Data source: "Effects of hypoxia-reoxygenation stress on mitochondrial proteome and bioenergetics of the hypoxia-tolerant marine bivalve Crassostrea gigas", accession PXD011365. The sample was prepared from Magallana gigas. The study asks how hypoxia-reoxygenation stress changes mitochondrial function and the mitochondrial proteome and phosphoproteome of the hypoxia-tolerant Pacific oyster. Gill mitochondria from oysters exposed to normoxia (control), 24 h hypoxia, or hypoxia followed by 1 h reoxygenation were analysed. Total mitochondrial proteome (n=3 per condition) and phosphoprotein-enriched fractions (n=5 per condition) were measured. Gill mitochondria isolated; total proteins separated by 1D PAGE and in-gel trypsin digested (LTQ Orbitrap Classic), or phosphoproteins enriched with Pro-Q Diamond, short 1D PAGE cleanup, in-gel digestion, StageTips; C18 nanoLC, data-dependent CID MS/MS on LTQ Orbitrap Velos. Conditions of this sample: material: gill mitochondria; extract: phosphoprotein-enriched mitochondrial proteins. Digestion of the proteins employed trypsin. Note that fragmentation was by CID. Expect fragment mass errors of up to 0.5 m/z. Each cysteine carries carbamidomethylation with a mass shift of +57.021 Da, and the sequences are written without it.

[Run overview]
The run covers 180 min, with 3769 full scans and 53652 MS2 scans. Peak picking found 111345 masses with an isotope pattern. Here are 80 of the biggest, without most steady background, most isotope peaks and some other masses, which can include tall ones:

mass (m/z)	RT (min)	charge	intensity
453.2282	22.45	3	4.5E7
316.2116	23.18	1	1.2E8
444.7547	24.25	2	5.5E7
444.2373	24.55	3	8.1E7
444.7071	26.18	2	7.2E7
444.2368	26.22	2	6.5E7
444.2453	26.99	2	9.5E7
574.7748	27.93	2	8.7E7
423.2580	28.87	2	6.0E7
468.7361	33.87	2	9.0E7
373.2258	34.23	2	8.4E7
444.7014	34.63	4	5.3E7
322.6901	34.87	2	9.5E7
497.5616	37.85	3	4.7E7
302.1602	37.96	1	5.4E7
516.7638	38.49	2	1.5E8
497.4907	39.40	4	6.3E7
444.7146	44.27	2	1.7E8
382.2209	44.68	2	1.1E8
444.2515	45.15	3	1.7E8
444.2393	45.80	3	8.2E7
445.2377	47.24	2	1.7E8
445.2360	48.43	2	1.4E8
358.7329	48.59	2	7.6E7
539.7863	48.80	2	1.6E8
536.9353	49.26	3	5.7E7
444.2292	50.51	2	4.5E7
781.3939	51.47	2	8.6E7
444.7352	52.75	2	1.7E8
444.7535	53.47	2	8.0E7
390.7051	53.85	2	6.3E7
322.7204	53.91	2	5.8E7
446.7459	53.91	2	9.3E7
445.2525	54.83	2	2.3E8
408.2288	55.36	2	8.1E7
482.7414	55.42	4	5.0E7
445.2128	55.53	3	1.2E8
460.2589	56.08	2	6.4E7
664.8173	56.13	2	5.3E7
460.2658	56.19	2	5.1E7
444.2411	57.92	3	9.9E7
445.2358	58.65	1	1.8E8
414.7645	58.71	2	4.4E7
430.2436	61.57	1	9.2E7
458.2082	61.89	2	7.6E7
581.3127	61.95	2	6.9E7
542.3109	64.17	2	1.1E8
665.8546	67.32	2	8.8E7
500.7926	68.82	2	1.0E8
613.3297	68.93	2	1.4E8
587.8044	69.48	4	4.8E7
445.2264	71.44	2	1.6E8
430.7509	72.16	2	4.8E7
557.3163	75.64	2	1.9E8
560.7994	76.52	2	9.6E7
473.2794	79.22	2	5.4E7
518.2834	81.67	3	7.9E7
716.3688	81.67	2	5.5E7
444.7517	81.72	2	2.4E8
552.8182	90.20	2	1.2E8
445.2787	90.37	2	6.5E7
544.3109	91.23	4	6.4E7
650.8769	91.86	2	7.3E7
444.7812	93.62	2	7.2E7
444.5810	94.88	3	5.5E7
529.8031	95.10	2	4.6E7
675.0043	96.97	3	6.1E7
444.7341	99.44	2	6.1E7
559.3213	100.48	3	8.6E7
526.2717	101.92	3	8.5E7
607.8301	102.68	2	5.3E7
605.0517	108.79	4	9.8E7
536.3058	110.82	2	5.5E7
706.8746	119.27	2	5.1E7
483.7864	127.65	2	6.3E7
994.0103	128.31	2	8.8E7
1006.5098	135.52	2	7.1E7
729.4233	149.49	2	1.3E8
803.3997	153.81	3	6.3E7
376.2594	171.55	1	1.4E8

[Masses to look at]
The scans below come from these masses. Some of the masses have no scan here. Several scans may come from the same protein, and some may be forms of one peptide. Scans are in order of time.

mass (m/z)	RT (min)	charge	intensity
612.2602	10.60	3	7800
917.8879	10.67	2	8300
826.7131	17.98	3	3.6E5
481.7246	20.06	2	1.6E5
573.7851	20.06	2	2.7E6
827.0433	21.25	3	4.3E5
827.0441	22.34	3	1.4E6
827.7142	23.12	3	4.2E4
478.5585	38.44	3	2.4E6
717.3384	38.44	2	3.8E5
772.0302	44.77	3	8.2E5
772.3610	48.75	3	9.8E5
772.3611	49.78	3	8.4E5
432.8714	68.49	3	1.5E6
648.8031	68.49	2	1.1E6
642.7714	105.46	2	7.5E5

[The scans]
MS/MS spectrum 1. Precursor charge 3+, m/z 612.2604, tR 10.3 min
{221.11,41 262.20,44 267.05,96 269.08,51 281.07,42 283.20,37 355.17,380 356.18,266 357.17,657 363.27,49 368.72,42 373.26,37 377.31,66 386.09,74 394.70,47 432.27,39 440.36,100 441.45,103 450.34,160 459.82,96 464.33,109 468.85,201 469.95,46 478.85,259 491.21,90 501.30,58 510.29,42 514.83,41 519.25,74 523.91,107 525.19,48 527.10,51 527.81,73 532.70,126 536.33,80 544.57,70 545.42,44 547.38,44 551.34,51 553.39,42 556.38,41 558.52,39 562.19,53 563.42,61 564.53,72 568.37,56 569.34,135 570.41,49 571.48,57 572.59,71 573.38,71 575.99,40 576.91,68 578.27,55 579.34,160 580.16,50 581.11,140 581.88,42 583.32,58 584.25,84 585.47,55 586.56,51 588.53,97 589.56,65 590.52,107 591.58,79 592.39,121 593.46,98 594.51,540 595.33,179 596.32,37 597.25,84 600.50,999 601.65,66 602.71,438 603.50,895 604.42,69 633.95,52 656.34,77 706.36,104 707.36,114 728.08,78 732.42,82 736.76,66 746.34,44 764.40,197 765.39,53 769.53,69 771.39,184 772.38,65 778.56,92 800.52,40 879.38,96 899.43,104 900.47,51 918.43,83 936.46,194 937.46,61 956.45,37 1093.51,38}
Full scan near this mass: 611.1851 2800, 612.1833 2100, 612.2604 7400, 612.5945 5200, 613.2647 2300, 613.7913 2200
What it could be:
  TPAGNQSDQGN[+0.9840]GDQTTDK (0.99)
Peak annotations: 262.20 -> y2, 363.27 -> y3, 440.36 -> y8^2+, 441.45 -> b9-18^2+ or b5, 450.34 -> b9^2+, 459.82 -> y9-18^2+, 464.33 -> y4, 468.85 -> y9^2+, 478.85 -> b10^2+, 523.91 -> y10-18^2+, 532.70 -> y10^2+, 536.33 -> b11^2+, 551.34 -> b6-18, 569.34 -> b6, 570.41 -> b6 isotope, 590.52 -> y11^2+, 592.39 -> y5, 633.95 -> y12^2+, 656.34 -> b7, 707.36 -> y6, 764.40 -> y7, 765.39 -> y7 isotope, 771.39 -> b8, 772.38 -> b8 isotope, 778.56 -> b16-18^2+, 879.38 -> y8, 899.43 -> b9, 900.47 -> b9 isotope, 918.43 -> y9-18, 936.46 -> y9, 937.46 -> y9 isotope, 956.45 -> b10

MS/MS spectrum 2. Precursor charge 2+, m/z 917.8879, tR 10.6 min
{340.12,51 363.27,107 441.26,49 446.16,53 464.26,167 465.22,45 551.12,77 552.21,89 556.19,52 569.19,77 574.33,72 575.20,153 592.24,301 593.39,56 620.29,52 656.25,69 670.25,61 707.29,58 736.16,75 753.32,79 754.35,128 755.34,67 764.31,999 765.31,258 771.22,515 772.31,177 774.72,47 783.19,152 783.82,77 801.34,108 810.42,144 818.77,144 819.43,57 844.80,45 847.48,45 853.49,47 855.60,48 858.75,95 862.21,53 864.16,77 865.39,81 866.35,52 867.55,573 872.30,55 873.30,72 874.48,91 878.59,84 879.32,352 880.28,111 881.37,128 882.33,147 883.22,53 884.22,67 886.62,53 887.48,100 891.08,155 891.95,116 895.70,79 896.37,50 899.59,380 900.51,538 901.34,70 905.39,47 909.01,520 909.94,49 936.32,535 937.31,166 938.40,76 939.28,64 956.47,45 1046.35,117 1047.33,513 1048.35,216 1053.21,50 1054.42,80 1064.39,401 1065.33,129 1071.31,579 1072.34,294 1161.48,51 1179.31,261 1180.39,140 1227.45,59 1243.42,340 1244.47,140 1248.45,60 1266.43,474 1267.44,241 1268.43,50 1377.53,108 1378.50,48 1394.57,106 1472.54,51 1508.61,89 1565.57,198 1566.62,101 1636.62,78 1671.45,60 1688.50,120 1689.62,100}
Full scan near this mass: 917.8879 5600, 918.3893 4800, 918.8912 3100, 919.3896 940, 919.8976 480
Same neutral mass as scan 1, at another charge and at about the same time. The peaks in common include that scan's b10, y3, y4, y5, y6, y7, y8 and y9.
What it could be:
  TPAGNQSDQGN[+0.9840]GDQTTDK (0.99)
Peak annotations: 363.27 -> y3, 441.26 -> b5, 446.16 -> y4-18, 464.26 -> y4, 465.22 -> y4 isotope, 551.12 -> b6-18, 552.21 -> b6-17, 569.19 -> b6, 574.33 -> y5-18, 575.20 -> y5-17, 592.24 -> y5, 593.39 -> y5 isotope, 656.25 -> b7, 707.29 -> y6, 753.32 -> b8-18, 754.35 -> b8-17, 755.34 -> b8-17 isotope, 764.31 -> y7, 765.31 -> y7 isotope, 771.22 -> b8, 772.31 -> b8 isotope, 783.19 -> y15^2+, 818.77 -> y16^2+, 862.21 -> y8-17, 867.55 -> y17^2+, 879.32 -> y8, 880.28 -> y8 isotope, 881.37 -> b9-18, 882.33 -> b9-17, 883.22 -> b9-17 isotope, 909.01 -> parent-18^2+, 936.32 -> y9, 937.31 -> y9 isotope, 956.47 -> b10, 1046.35 -> y10-18, 1047.33 -> y10-17, 1048.35 -> y10-17 isotope, 1054.42 -> b11-17, 1064.39 -> y10, 1065.33 -> y10 isotope, 1071.31 -> b11, 1072.34 -> b11 isotope, 1161.48 -> y11-18, 1179.31 -> y11, 1180.39 -> y11 isotope, 1243.42 -> b13, 1244.47 -> b13 isotope, 1248.45 -> y12-18, 1266.43 -> y12, 1267.44 -> y12 isotope, 1377.53 -> y13-17, 1378.50 -> y13-17 isotope, 1394.57 -> y13, 1472.54 -> b15, 1508.61 -> y14, 1565.57 -> y15, 1566.62 -> y15 isotope, 1636.62 -> y16, 1688.50 -> b17, 1689.62 -> b17 isotope

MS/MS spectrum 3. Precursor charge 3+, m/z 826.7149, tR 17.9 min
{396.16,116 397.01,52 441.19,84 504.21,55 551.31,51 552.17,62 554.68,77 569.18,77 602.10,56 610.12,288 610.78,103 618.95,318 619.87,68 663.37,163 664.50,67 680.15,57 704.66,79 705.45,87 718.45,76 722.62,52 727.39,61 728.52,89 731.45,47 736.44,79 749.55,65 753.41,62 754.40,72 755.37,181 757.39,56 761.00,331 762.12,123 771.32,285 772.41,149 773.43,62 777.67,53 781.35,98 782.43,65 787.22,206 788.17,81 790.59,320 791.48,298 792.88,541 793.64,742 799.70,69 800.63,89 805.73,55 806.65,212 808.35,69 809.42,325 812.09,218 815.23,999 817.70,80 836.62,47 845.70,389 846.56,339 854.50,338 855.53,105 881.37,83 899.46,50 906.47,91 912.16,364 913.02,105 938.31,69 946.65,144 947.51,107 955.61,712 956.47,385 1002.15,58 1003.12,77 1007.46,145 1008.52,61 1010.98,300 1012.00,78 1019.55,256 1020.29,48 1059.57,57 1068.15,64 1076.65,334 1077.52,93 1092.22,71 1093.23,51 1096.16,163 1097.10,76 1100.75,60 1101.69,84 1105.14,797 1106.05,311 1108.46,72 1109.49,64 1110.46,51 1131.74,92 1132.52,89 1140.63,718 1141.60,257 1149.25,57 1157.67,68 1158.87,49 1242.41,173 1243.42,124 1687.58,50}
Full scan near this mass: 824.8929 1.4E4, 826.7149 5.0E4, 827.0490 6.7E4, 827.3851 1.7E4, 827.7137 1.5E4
Against scan 2, the neutral mass is about 643.36 Da heavier. Recurring here: scan 2's b5, b6 and b8. Shifted by that mass, divided by the ion's charge: that scan's y15^2+ to 1105.14 (y21^2+ here), y16^2+ to 1140.63 (y22^2+ here).
What it could be:
  TPAGNQSDQGNGDQTTDKSNTTIK (0.99)
Peak annotations: 396.16 -> y7^2+, 441.19 -> b5, 551.31 -> b6-18, 552.17 -> b6-17, 569.18 -> b6, 618.95 -> y11^2+, 663.37 -> y6, 664.50 -> y6 isotope, 727.39 -> b15-18^2+, 736.44 -> b15^2+, 754.40 -> b8-17, 761.00 -> y22^3+, 771.32 -> b8, 772.41 -> b8 isotope, 781.35 -> y15-18^2+, 787.22 -> b16^2+ or y23-18^3+, 790.59 -> y15^2+, 854.50 -> y16^2+, 881.37 -> b9-18, 899.46 -> b9, 906.47 -> y8, 912.16 -> y17^2+, 946.65 -> y18-18^2+, 955.61 -> y18^2+, 1007.46 -> y9, 1008.52 -> y9 isotope, 1019.55 -> y19^2+, 1059.57 -> b21^2+, 1076.65 -> y20^2+, 1096.16 -> y21-18^2+, 1105.14 -> y21^2+, 1108.46 -> y10, 1131.74 -> y22-18^2+, 1140.63 -> y22^2+, 1242.41 -> b13, 1243.42 -> b13 isotope, 1687.58 -> b17

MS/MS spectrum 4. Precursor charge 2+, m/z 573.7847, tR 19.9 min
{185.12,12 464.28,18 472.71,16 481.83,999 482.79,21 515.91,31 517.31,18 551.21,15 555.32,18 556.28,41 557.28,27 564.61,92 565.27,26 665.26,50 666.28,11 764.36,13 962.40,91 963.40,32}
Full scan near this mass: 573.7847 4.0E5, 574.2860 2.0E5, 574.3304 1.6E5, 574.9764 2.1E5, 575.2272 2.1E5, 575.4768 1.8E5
What it could be:
  IAPTVSSDDNK (0.90)
Peak annotations: 185.12 -> b2, 464.28 -> b5-18, 481.83 -> y9^2+, 564.61 -> parent-18^2+, 665.26 -> y6, 666.28 -> y6 isotope, 764.36 -> y7, 962.40 -> y9, 963.40 -> y9 isotope

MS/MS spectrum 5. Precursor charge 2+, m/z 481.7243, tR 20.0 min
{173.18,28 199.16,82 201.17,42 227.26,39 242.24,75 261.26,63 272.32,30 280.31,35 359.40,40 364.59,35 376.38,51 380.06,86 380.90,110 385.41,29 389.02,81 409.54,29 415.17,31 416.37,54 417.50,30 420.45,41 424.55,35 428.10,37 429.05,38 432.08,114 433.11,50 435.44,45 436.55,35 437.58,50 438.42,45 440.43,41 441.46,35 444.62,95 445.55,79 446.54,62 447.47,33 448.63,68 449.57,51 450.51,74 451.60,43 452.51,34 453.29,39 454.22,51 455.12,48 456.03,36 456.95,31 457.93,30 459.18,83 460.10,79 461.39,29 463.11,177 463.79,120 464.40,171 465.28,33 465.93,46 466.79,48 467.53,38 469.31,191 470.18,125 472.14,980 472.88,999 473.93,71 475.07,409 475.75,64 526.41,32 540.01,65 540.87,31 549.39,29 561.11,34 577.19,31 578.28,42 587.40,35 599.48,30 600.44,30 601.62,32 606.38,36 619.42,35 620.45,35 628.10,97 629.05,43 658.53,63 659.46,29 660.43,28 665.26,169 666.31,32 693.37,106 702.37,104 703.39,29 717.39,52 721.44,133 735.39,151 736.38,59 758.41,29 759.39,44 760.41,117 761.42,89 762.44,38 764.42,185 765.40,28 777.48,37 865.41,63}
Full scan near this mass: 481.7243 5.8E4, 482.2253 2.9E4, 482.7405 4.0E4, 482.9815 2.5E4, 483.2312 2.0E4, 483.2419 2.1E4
What it could be:
  PTVSSDDNK (0.99)
Peak annotations: 199.16 -> b2, 261.26 -> y2, 280.31 -> b3-18, 472.88 -> parent-18^2+, 578.28 -> y5, 587.40 -> b6, 665.26 -> y6, 666.31 -> y6 isotope, 702.37 -> b7, 703.39 -> b7 isotope, 764.42 -> y7, 765.40 -> y7 isotope, 865.41 -> y8

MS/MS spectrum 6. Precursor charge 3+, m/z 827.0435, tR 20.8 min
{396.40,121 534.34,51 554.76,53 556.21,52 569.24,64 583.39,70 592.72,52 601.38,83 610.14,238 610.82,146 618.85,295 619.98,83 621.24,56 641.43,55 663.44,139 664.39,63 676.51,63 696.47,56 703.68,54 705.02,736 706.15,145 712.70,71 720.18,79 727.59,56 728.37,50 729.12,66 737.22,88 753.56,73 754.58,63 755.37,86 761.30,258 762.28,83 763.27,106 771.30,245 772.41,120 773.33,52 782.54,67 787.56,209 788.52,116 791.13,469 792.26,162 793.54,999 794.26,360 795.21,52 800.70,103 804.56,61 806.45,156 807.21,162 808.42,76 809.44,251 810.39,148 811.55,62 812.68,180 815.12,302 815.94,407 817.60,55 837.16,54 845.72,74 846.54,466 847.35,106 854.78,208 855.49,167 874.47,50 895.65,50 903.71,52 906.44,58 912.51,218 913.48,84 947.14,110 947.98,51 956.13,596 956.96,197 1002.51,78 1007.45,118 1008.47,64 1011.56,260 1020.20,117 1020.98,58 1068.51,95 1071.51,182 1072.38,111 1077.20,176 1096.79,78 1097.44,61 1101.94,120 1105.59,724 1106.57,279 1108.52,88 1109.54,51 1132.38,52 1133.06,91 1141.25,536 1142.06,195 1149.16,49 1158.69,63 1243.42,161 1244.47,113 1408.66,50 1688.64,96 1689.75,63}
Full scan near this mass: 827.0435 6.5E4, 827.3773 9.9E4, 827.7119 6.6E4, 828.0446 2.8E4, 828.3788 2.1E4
Relative to scan 3, the neutral mass is about 0.99 Da heavier. The peaks in common include scan 3's y7^2+, y8, y9, y10, y11^2+, y16^2+, y17^2+ and y21^2+.
What it could be:
  TPAGNQSDQGN[+0.9840]GDQTTDKSNTTIK (0.70)
  TPAGNQSDQ[+0.9840]GNGDQTTDKSNTTIK (0.20)
Peak annotations (best match): 396.40 -> y7^2+, 554.76 -> y10^2+, 569.24 -> b6, 618.85 -> y11^2+, 663.44 -> y6, 664.39 -> y6 isotope, 676.51 -> y12^2+, 705.02 -> y13^2+, 737.22 -> b15^2+ or y21^3+, 771.30 -> b8, 772.41 -> b8 isotope, 791.13 -> y15^2+ or y7, 793.54 -> y23^3+, 854.78 -> y16^2+, 906.44 -> y8, 912.51 -> y17^2+, 956.13 -> y18^2+ or b10, 1007.45 -> y9, 1008.47 -> y9 isotope, 1020.20 -> y19^2+, 1071.51 -> b11, 1072.38 -> b11 isotope, 1077.20 -> y20^2+, 1105.59 -> y21^2+, 1108.52 -> y10, 1109.54 -> y10 isotope, 1141.25 -> y22^2+, 1243.42 -> b13, 1244.47 -> b13 isotope, 1408.66 -> y13, 1688.64 -> b17, 1689.75 -> b17 isotope

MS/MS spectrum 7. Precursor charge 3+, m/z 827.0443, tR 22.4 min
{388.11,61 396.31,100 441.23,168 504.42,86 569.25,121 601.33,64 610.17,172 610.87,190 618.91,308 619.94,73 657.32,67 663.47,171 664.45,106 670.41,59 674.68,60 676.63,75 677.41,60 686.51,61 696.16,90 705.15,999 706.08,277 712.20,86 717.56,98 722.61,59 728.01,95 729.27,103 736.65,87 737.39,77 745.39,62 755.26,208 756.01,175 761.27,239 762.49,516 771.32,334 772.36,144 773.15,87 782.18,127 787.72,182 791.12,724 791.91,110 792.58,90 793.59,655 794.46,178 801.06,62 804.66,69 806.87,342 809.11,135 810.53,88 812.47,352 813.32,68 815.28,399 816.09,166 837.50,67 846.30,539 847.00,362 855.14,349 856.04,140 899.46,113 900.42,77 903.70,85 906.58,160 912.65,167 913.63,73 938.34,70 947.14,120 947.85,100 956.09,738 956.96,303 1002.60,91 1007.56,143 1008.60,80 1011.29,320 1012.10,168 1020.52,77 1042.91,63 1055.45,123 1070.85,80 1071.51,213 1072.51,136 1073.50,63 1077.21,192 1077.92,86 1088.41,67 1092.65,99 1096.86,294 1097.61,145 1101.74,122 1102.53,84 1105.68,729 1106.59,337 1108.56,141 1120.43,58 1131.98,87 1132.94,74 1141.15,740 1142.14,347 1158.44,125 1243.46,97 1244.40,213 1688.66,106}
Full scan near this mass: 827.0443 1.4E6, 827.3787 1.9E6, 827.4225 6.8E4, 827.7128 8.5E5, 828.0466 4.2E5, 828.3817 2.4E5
Compared with scan 3, this peptide measures about 0.99 Da heavier. Shared peaks include that scan's y6, y7^2+, y8, y9, y10, y11^2+, y17^2+ and y22^3+.
What it could be:
  TPAGNQSDQGN[+0.9840]GDQTTDKSNTTIK (0.80)
  TPAGNQSDQ[+0.9840]GNGDQTTDKSNTTIK (0.10)
Peak annotations (best match): 396.31 -> y7^2+, 441.23 -> b5, 504.42 -> y9^2+, 569.25 -> b6, 618.91 -> y11^2+, 663.47 -> y6, 705.15 -> y13^2+, 736.65 -> b15^2+, 761.27 -> y22^3+, 762.49 -> y14^2+, 771.32 -> b8, 772.36 -> b8 isotope, 791.12 -> y15^2+ or y7, 793.59 -> y23^3+, 855.14 -> y16^2+, 906.58 -> y8, 912.65 -> y17^2+, 938.34 -> b10-18, 956.09 -> y18^2+ or b10, 1007.56 -> y9, 1008.60 -> y9 isotope, 1077.21 -> y20^2+, 1105.68 -> y21^2+, 1108.56 -> y10, 1131.98 -> y22-18^2+, 1141.15 -> y22^2+, 1243.46 -> b13, 1688.66 -> b17

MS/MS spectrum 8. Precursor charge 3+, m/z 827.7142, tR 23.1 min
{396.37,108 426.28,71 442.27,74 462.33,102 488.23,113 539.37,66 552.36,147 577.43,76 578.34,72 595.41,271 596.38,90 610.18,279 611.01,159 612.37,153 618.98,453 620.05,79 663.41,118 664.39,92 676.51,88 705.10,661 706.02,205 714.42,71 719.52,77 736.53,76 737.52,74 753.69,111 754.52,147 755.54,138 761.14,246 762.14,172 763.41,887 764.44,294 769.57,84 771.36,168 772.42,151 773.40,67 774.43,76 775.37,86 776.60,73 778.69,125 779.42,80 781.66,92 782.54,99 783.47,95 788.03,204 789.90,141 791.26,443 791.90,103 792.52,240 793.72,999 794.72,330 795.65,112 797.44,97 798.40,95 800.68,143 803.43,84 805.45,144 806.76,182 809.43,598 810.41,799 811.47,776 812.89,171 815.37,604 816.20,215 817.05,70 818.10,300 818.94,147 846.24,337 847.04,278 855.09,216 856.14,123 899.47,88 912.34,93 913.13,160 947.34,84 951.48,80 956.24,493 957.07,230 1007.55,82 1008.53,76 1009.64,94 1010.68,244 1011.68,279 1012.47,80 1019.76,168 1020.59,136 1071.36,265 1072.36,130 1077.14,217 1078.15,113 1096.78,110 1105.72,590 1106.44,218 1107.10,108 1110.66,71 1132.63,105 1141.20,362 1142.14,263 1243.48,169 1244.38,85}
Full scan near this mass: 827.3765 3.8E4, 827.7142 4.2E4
What it could be:
  TPAGNQSDQGN[+0.9840]GDQTTDKSNTTIK picked at isotope +2 (0.65)
  TPAGNQSDQGNGDQTTDKSN[+0.9840]TTIK picked at isotope +2 (0.15)
  TPAGNQSDQ[+0.9840]GNGDQTTDKSNTTIK picked at isotope +2 (0.10)
Peak annotations (best match): 462.33 -> y4, 618.98 -> y11^2+, 663.41 -> y6, 676.51 -> y12^2+, 705.10 -> y13^2+, 774.43 -> y7-17, 791.26 -> y7, 855.09 -> y16^2+, 912.34 -> y17^2+, 956.24 -> b10 or y18^2+, 1007.55 -> y9, 1009.64 -> b20^2+, 1019.76 -> y19^2+, 1071.36 -> b11, 1072.36 -> b11 isotope, 1077.14 -> y20^2+, 1105.72 -> y21^2+, 1110.66 -> b22^2+, 1141.20 -> y22^2+, 1243.48 -> b13, 1244.38 -> b13 isotope

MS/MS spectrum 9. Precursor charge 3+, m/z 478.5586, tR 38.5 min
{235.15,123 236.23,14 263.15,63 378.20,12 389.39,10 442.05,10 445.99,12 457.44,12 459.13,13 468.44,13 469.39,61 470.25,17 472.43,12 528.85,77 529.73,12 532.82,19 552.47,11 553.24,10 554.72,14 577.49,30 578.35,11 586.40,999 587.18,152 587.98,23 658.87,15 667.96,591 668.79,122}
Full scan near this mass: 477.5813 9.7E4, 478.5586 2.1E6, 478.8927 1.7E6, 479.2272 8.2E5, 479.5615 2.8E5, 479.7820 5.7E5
What it could be:
  VYDSCKEYIEK (0.99)
Peak annotations: 235.15 -> a2, 263.15 -> b2, 528.85 -> y8^2+, 577.49 -> y9-18^2+, 586.40 -> y9^2+, 667.96 -> y10^2+

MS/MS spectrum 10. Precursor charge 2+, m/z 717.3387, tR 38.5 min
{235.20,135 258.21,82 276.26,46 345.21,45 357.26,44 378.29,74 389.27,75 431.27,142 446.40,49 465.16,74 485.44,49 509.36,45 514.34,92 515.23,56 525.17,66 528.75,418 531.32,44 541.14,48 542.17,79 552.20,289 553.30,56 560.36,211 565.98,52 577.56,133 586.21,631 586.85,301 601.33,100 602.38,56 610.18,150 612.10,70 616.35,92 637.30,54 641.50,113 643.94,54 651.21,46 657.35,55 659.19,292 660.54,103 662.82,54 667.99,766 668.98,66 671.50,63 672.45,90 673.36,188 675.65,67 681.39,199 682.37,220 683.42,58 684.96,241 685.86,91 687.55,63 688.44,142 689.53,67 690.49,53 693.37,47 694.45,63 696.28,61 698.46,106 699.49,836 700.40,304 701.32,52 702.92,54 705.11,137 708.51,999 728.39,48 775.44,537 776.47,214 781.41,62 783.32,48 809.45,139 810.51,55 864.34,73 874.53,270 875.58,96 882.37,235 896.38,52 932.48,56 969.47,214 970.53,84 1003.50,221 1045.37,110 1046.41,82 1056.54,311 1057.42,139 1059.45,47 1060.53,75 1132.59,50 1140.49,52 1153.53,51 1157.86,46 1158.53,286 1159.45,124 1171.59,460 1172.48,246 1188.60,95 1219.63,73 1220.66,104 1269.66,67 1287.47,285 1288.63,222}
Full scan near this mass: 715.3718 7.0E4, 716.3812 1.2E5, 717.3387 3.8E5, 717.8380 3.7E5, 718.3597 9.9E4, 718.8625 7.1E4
Same neutral mass as scan 9, in a different charge state and at about the same time. Shared peaks include scan 9's y8^2+, y9^2+ and y10^2+.
What it could be:
  VYDSCKEYIEK (0.90)
Peak annotations: 235.20 -> a2, 258.21 -> y2-18, 276.26 -> y2, 378.29 -> b3, 389.27 -> y3, 465.16 -> b4, 528.75 -> y8^2+, 552.20 -> y4, 553.30 -> y4 isotope, 586.21 -> y9^2+, 667.99 -> y10^2+, 681.39 -> y5, 708.51 -> parent-18^2+, 809.45 -> y6, 810.51 -> y6 isotope, 864.34 -> b7-18, 882.37 -> b7, 969.47 -> y7, 970.53 -> y7 isotope, 1045.37 -> b8, 1046.41 -> b8 isotope, 1056.54 -> y8, 1057.42 -> y8 isotope, 1140.49 -> b9-18, 1153.53 -> y9-18, 1158.53 -> b9, 1159.45 -> b9 isotope, 1171.59 -> y9, 1172.48 -> y9 isotope, 1287.47 -> b10, 1288.63 -> b10 isotope

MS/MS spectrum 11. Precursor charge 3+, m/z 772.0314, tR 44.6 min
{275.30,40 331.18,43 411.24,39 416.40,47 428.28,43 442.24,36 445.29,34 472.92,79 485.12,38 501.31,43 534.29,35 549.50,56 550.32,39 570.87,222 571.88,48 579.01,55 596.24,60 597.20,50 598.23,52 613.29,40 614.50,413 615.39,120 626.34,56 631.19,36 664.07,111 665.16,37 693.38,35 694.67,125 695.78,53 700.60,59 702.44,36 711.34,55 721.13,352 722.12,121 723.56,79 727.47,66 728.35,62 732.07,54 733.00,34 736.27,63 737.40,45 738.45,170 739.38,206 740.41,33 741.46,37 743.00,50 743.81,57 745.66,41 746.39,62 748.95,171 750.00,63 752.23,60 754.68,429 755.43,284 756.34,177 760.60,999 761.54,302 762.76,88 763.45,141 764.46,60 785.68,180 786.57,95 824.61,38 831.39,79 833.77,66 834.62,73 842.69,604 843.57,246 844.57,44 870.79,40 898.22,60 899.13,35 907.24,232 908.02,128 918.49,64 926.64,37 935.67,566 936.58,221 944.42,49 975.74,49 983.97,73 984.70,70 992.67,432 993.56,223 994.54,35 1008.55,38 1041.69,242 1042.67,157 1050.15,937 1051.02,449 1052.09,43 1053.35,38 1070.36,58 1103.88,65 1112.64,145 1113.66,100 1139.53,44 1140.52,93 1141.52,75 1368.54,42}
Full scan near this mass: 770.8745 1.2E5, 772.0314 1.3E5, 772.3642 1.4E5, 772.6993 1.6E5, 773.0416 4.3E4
What it could be:
  TNDNGENENVSPVIESNPEKK (0.99)
Peak annotations: 275.30 -> y2, 331.18 -> b3, 445.29 -> b4, 485.12 -> b5-17, 501.31 -> y4, 570.87 -> y10^2+, 614.50 -> y11^2+, 631.19 -> b6, 664.07 -> y12^2+, 702.44 -> y6, 721.13 -> y13^2+, 738.45 -> y20^3+, 785.68 -> y14^2+, 831.39 -> y7, 842.69 -> y15^2+, 907.24 -> y16^2+ or b17^2+, 935.67 -> y17^2+, 944.42 -> y8, 992.67 -> y18^2+, 1050.15 -> y19^2+, 1140.52 -> y10, 1141.52 -> y10 isotope

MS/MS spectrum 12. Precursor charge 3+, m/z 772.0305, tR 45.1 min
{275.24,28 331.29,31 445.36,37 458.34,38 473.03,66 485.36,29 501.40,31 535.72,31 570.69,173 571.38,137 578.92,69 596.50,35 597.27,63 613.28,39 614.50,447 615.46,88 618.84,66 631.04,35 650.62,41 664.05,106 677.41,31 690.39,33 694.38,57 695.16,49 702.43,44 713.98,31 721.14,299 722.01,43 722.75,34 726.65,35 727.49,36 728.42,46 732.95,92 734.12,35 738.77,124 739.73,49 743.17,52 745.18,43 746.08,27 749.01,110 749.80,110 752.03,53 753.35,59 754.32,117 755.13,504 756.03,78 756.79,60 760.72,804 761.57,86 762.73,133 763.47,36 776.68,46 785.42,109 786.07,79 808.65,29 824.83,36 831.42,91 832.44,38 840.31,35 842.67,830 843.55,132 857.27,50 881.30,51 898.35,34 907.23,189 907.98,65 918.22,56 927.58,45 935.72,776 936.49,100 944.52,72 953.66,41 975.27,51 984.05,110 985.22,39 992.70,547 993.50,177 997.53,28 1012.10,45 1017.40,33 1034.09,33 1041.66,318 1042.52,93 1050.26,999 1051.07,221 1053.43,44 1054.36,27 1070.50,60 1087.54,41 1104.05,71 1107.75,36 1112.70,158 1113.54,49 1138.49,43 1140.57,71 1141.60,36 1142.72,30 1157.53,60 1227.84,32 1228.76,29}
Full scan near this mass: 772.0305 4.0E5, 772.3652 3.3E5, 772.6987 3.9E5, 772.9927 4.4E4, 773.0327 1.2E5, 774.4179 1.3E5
Same precursor as scan 11 and at about the same time. Shared peaks include scan 11's y12^2+, y13^2+, y14^2+, y15^2+, y17^2+, y18^2+, y19^2+ and y20^3+.
What it could be:
  TNDNGENENVSPVIESNPEKK (0.99)
Peak annotations: 275.24 -> y2, 501.40 -> y4, 570.69 -> y10^2+, 614.50 -> y11^2+, 664.05 -> y12^2+, 702.43 -> y6, 721.14 -> y13^2+, 738.77 -> y20^3+, 745.18 -> b7, 785.42 -> y14^2+, 831.42 -> y7, 832.44 -> y7 isotope, 842.67 -> y15^2+, 907.23 -> y16^2+ or b17^2+, 935.72 -> y17^2+, 944.52 -> y8, 992.70 -> y18^2+, 1050.26 -> y19^2+, 1087.54 -> b10, 1140.57 -> y10, 1141.60 -> y10 isotope

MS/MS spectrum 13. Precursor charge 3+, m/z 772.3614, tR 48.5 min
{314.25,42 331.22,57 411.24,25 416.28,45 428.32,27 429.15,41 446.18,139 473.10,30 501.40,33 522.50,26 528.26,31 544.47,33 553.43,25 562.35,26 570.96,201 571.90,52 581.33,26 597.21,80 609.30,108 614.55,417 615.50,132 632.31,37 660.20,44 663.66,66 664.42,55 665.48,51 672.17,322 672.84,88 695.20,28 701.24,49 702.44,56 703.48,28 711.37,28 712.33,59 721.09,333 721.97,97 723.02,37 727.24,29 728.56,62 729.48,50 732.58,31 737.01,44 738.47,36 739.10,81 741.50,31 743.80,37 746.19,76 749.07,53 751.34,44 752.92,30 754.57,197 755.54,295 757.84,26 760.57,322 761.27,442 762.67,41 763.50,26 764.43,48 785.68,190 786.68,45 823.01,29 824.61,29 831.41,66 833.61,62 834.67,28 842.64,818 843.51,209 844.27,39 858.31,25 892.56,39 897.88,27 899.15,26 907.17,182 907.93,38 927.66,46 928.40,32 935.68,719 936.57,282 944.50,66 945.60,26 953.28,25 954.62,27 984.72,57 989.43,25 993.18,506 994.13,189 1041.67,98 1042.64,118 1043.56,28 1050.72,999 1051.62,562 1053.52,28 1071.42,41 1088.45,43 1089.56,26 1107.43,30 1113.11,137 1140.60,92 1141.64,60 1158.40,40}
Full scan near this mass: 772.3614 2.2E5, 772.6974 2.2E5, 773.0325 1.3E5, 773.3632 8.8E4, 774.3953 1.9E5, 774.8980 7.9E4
Compared with scan 11, this peptide measures about 0.99 Da heavier. The peaks in common include scan 11's y8, y10, y10^2+, y11^2+, y13^2+, y14^2+, y15^2+ and y17^2+.
What it could be:
  TNDN[+0.9840]GENENVSPVIESNPEKK (0.98)
Peak annotations: 331.22 -> b3, 446.18 -> b4, 501.40 -> y4, 570.96 -> y10^2+, 614.55 -> y11^2+, 632.31 -> b6, 702.44 -> y6, 703.48 -> y6 isotope, 721.09 -> y13^2+, 739.10 -> y20^3+, 746.19 -> b7, 785.68 -> y14^2+, 831.41 -> y7, 842.64 -> y15^2+, 907.17 -> y16^2+, 935.68 -> y17^2+, 944.50 -> y8, 945.60 -> y8 isotope, 989.43 -> b9, 993.18 -> y18^2+, 1041.67 -> y19-18^2+, 1050.72 -> y19^2+, 1088.45 -> b10, 1089.56 -> b10 isotope, 1140.60 -> y10, 1141.64 -> y10 isotope

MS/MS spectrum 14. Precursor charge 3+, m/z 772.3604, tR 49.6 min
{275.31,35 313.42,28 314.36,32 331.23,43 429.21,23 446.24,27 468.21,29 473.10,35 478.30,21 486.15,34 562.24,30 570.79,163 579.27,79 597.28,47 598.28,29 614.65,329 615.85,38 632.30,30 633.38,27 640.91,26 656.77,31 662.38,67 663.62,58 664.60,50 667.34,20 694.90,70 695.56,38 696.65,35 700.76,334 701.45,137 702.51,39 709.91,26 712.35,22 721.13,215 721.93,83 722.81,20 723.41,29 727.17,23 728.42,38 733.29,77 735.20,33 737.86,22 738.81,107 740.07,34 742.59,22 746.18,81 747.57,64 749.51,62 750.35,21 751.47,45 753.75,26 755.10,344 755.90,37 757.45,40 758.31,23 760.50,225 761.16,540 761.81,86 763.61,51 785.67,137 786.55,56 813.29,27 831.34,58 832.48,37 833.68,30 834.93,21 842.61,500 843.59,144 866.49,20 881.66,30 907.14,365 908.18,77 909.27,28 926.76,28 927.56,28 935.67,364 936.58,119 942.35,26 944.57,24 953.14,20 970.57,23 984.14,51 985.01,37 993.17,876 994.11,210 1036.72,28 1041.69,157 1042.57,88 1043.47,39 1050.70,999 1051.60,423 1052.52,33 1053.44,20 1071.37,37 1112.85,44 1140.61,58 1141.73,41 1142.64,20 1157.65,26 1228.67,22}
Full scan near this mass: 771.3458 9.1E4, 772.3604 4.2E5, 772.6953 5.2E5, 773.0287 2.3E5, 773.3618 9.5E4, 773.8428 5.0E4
Same precursor as scan 13. Recurring here: that scan's y13^2+, y14^2+, y15^2+, y16^2+, y17^2+, y18^2+, y19^2+ and y20^3+.
What it could be:
  TNDN[+0.9840]GENENVSPVIESNPEKK (0.98)
Peak annotations: 275.31 -> y2, 331.23 -> b3, 446.24 -> b4, 570.79 -> y10^2+, 614.65 -> y11^2+, 632.30 -> b6, 700.76 -> y19^3+, 721.13 -> y13^2+, 738.81 -> y20^3+, 746.18 -> b7, 785.67 -> y14^2+, 831.34 -> y7, 832.48 -> y7 isotope, 842.61 -> y15^2+, 907.14 -> y16^2+, 935.67 -> y17^2+, 944.57 -> y8, 993.17 -> y18^2+, 1041.69 -> y19-18^2+, 1050.70 -> y19^2+, 1140.61 -> y10, 1141.73 -> y10 isotope

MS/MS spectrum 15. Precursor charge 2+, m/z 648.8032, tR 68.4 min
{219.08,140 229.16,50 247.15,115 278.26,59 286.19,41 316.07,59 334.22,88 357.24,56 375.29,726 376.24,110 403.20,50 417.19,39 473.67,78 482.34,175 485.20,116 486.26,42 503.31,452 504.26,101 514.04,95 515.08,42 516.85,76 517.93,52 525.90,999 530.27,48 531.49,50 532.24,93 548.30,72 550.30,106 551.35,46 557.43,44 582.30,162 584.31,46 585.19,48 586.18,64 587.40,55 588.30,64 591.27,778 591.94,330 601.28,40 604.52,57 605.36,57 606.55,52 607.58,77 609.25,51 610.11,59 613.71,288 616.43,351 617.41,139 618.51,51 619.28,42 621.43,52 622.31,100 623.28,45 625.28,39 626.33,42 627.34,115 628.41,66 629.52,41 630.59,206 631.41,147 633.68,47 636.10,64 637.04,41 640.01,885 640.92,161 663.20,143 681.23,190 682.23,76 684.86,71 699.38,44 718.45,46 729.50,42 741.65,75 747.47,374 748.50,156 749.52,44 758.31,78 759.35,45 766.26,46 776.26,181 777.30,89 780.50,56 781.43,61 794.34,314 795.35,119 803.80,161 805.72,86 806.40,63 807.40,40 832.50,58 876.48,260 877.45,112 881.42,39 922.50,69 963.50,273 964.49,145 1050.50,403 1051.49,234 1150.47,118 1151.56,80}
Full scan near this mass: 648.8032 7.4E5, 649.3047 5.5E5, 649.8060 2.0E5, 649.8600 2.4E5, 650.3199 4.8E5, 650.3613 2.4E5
What it could be:
  DMSSEMLKPMK (0.99)
Peak annotations: 219.08 -> a2, 229.16 -> b2-18, 247.15 -> b2, 278.26 -> y2, 316.07 -> b3-18, 334.22 -> b3, 357.24 -> y3-18, 375.29 -> y3, 376.24 -> y3 isotope, 403.20 -> b4-18, 482.34 -> y8^2+, 503.31 -> y4, 504.26 -> y4 isotope, 525.90 -> y9^2+, 532.24 -> b5-18, 550.30 -> b5, 551.35 -> b5 isotope, 591.27 -> y10^2+, 616.43 -> y5, 617.41 -> y5 isotope, 640.01 -> parent-18^2+, 663.20 -> b6-18, 681.23 -> b6, 682.23 -> b6 isotope, 747.47 -> y6, 748.50 -> y6 isotope, 776.26 -> b7-18, 777.30 -> b7-18 isotope, 794.34 -> b7, 795.35 -> b7 isotope, 876.48 -> y7, 877.45 -> y7 isotope, 922.50 -> b8, 963.50 -> y8, 964.49 -> y8 isotope, 1050.50 -> y9, 1051.49 -> y9 isotope, 1150.47 -> b10, 1151.56 -> b10 isotope

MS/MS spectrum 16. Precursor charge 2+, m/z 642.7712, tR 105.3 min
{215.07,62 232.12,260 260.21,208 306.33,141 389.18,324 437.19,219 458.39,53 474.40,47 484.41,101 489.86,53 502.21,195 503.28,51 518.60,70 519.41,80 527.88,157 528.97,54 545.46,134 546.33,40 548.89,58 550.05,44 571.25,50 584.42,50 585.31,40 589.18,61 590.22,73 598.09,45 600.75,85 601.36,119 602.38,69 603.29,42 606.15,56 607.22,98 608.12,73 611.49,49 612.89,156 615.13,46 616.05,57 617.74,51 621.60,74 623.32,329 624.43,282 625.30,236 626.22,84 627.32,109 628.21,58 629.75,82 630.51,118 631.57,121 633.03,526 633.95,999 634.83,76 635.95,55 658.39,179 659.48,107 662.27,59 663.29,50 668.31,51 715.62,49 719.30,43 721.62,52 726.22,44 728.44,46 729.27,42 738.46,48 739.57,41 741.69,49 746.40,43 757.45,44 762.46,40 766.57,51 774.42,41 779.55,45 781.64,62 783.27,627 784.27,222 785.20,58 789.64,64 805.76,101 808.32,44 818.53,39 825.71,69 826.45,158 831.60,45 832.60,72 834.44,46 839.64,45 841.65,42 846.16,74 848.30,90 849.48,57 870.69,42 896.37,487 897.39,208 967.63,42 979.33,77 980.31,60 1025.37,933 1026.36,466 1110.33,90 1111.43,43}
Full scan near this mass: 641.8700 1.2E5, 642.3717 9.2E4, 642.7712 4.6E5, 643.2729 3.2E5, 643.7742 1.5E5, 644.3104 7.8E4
What it could be:
  CVELCWMMR (0.99)
Peak annotations: 232.12 -> a2, 260.21 -> b2, 306.33 -> y2, 389.18 -> b3, 437.19 -> y3, 502.21 -> b4, 503.28 -> b4 isotope, 623.32 -> y4, 633.95 -> parent-18^2+, 662.27 -> b5, 783.27 -> y5, 784.27 -> y5 isotope, 848.30 -> b6, 849.48 -> b6 isotope, 896.37 -> y6, 897.39 -> y6 isotope, 979.33 -> b7, 980.31 -> b7 isotope, 1025.37 -> y7, 1026.36 -> y7 isotope, 1110.33 -> b8, 1111.43 -> b8 isotope

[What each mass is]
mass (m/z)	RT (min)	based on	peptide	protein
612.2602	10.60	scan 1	TPAGNQSDQGN[+0.9840]GDQTTDK	Mitochondria-eating protein C-terminal domain-containing protein (A0A8W8KSA7)
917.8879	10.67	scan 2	TPAGNQSDQGN[+0.9840]GDQTTDK	Mitochondria-eating protein C-terminal domain-containing protein (A0A8W8KSA7)
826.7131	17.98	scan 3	TPAGNQSDQGNGDQTTDKSNTTIK	Mitochondria-eating protein C-terminal domain-containing protein (A0A8W8KSA7)
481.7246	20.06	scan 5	PTVSSDDNK	Mitochondria-eating protein C-terminal domain-containing protein (A0A8W8KSA7)
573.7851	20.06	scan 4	IAPTVSSDDNK	Mitochondria-eating protein C-terminal domain-containing protein (A0A8W8KSA7)
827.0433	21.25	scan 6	TPAGNQSDQGN[+0.9840]GDQTTDKSNTTIK (site uncertain)	Mitochondria-eating protein C-terminal domain-containing protein (A0A8W8KSA7)
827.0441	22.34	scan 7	TPAGNQSDQGN[+0.9840]GDQTTDKSNTTIK (site uncertain)	Mitochondria-eating protein C-terminal domain-containing protein (A0A8W8KSA7)
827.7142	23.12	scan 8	TPAGNQSDQGN[+0.9840]GDQTTDKSNTTIK picked at isotope +2 (uncertain)	Mitochondria-eating protein C-terminal domain-containing protein (A0A8W8KSA7)
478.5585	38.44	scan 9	VYDSCKEYIEK	Mitochondria-eating protein C-terminal domain-containing protein (A0A8W8KSA7)
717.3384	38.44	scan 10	VYDSCKEYIEK	Mitochondria-eating protein C-terminal domain-containing protein (A0A8W8KSA7)
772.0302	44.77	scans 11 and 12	TNDNGENENVSPVIESNPEKK	Mitochondria-eating protein C-terminal domain-containing protein (A0A8W8KSA7)
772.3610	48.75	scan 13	TNDN[+0.9840]GENENVSPVIESNPEKK	Mitochondria-eating protein C-terminal domain-containing protein (A0A8W8KSA7)
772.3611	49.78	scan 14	TNDN[+0.9840]GENENVSPVIESNPEKK	Mitochondria-eating protein C-terminal domain-containing protein (A0A8W8KSA7)
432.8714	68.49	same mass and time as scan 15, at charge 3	DMSSEMLKPMK	Mitochondria-eating protein C-terminal domain-containing protein (A0A8W8KSA7)
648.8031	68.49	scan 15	DMSSEMLKPMK	Mitochondria-eating protein C-terminal domain-containing protein (A0A8W8KSA7)
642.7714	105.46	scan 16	CVELCWMMR	Mitochondria-eating protein C-terminal domain-containing protein (A0A8W8KSA7)

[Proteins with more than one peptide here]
- Scans 1, 2, 3, 4, 5, 6, 7, 8, 9, 10, 11, 12, 13, 14, 15 and 16: 8 peptides of Mitochondria-eating protein C-terminal domain-containing protein (A0A8W8KSA7, Magallana gigas). These scans cover residues 470-480, 512-531, 614-624 and 667-711 of its 773 residues.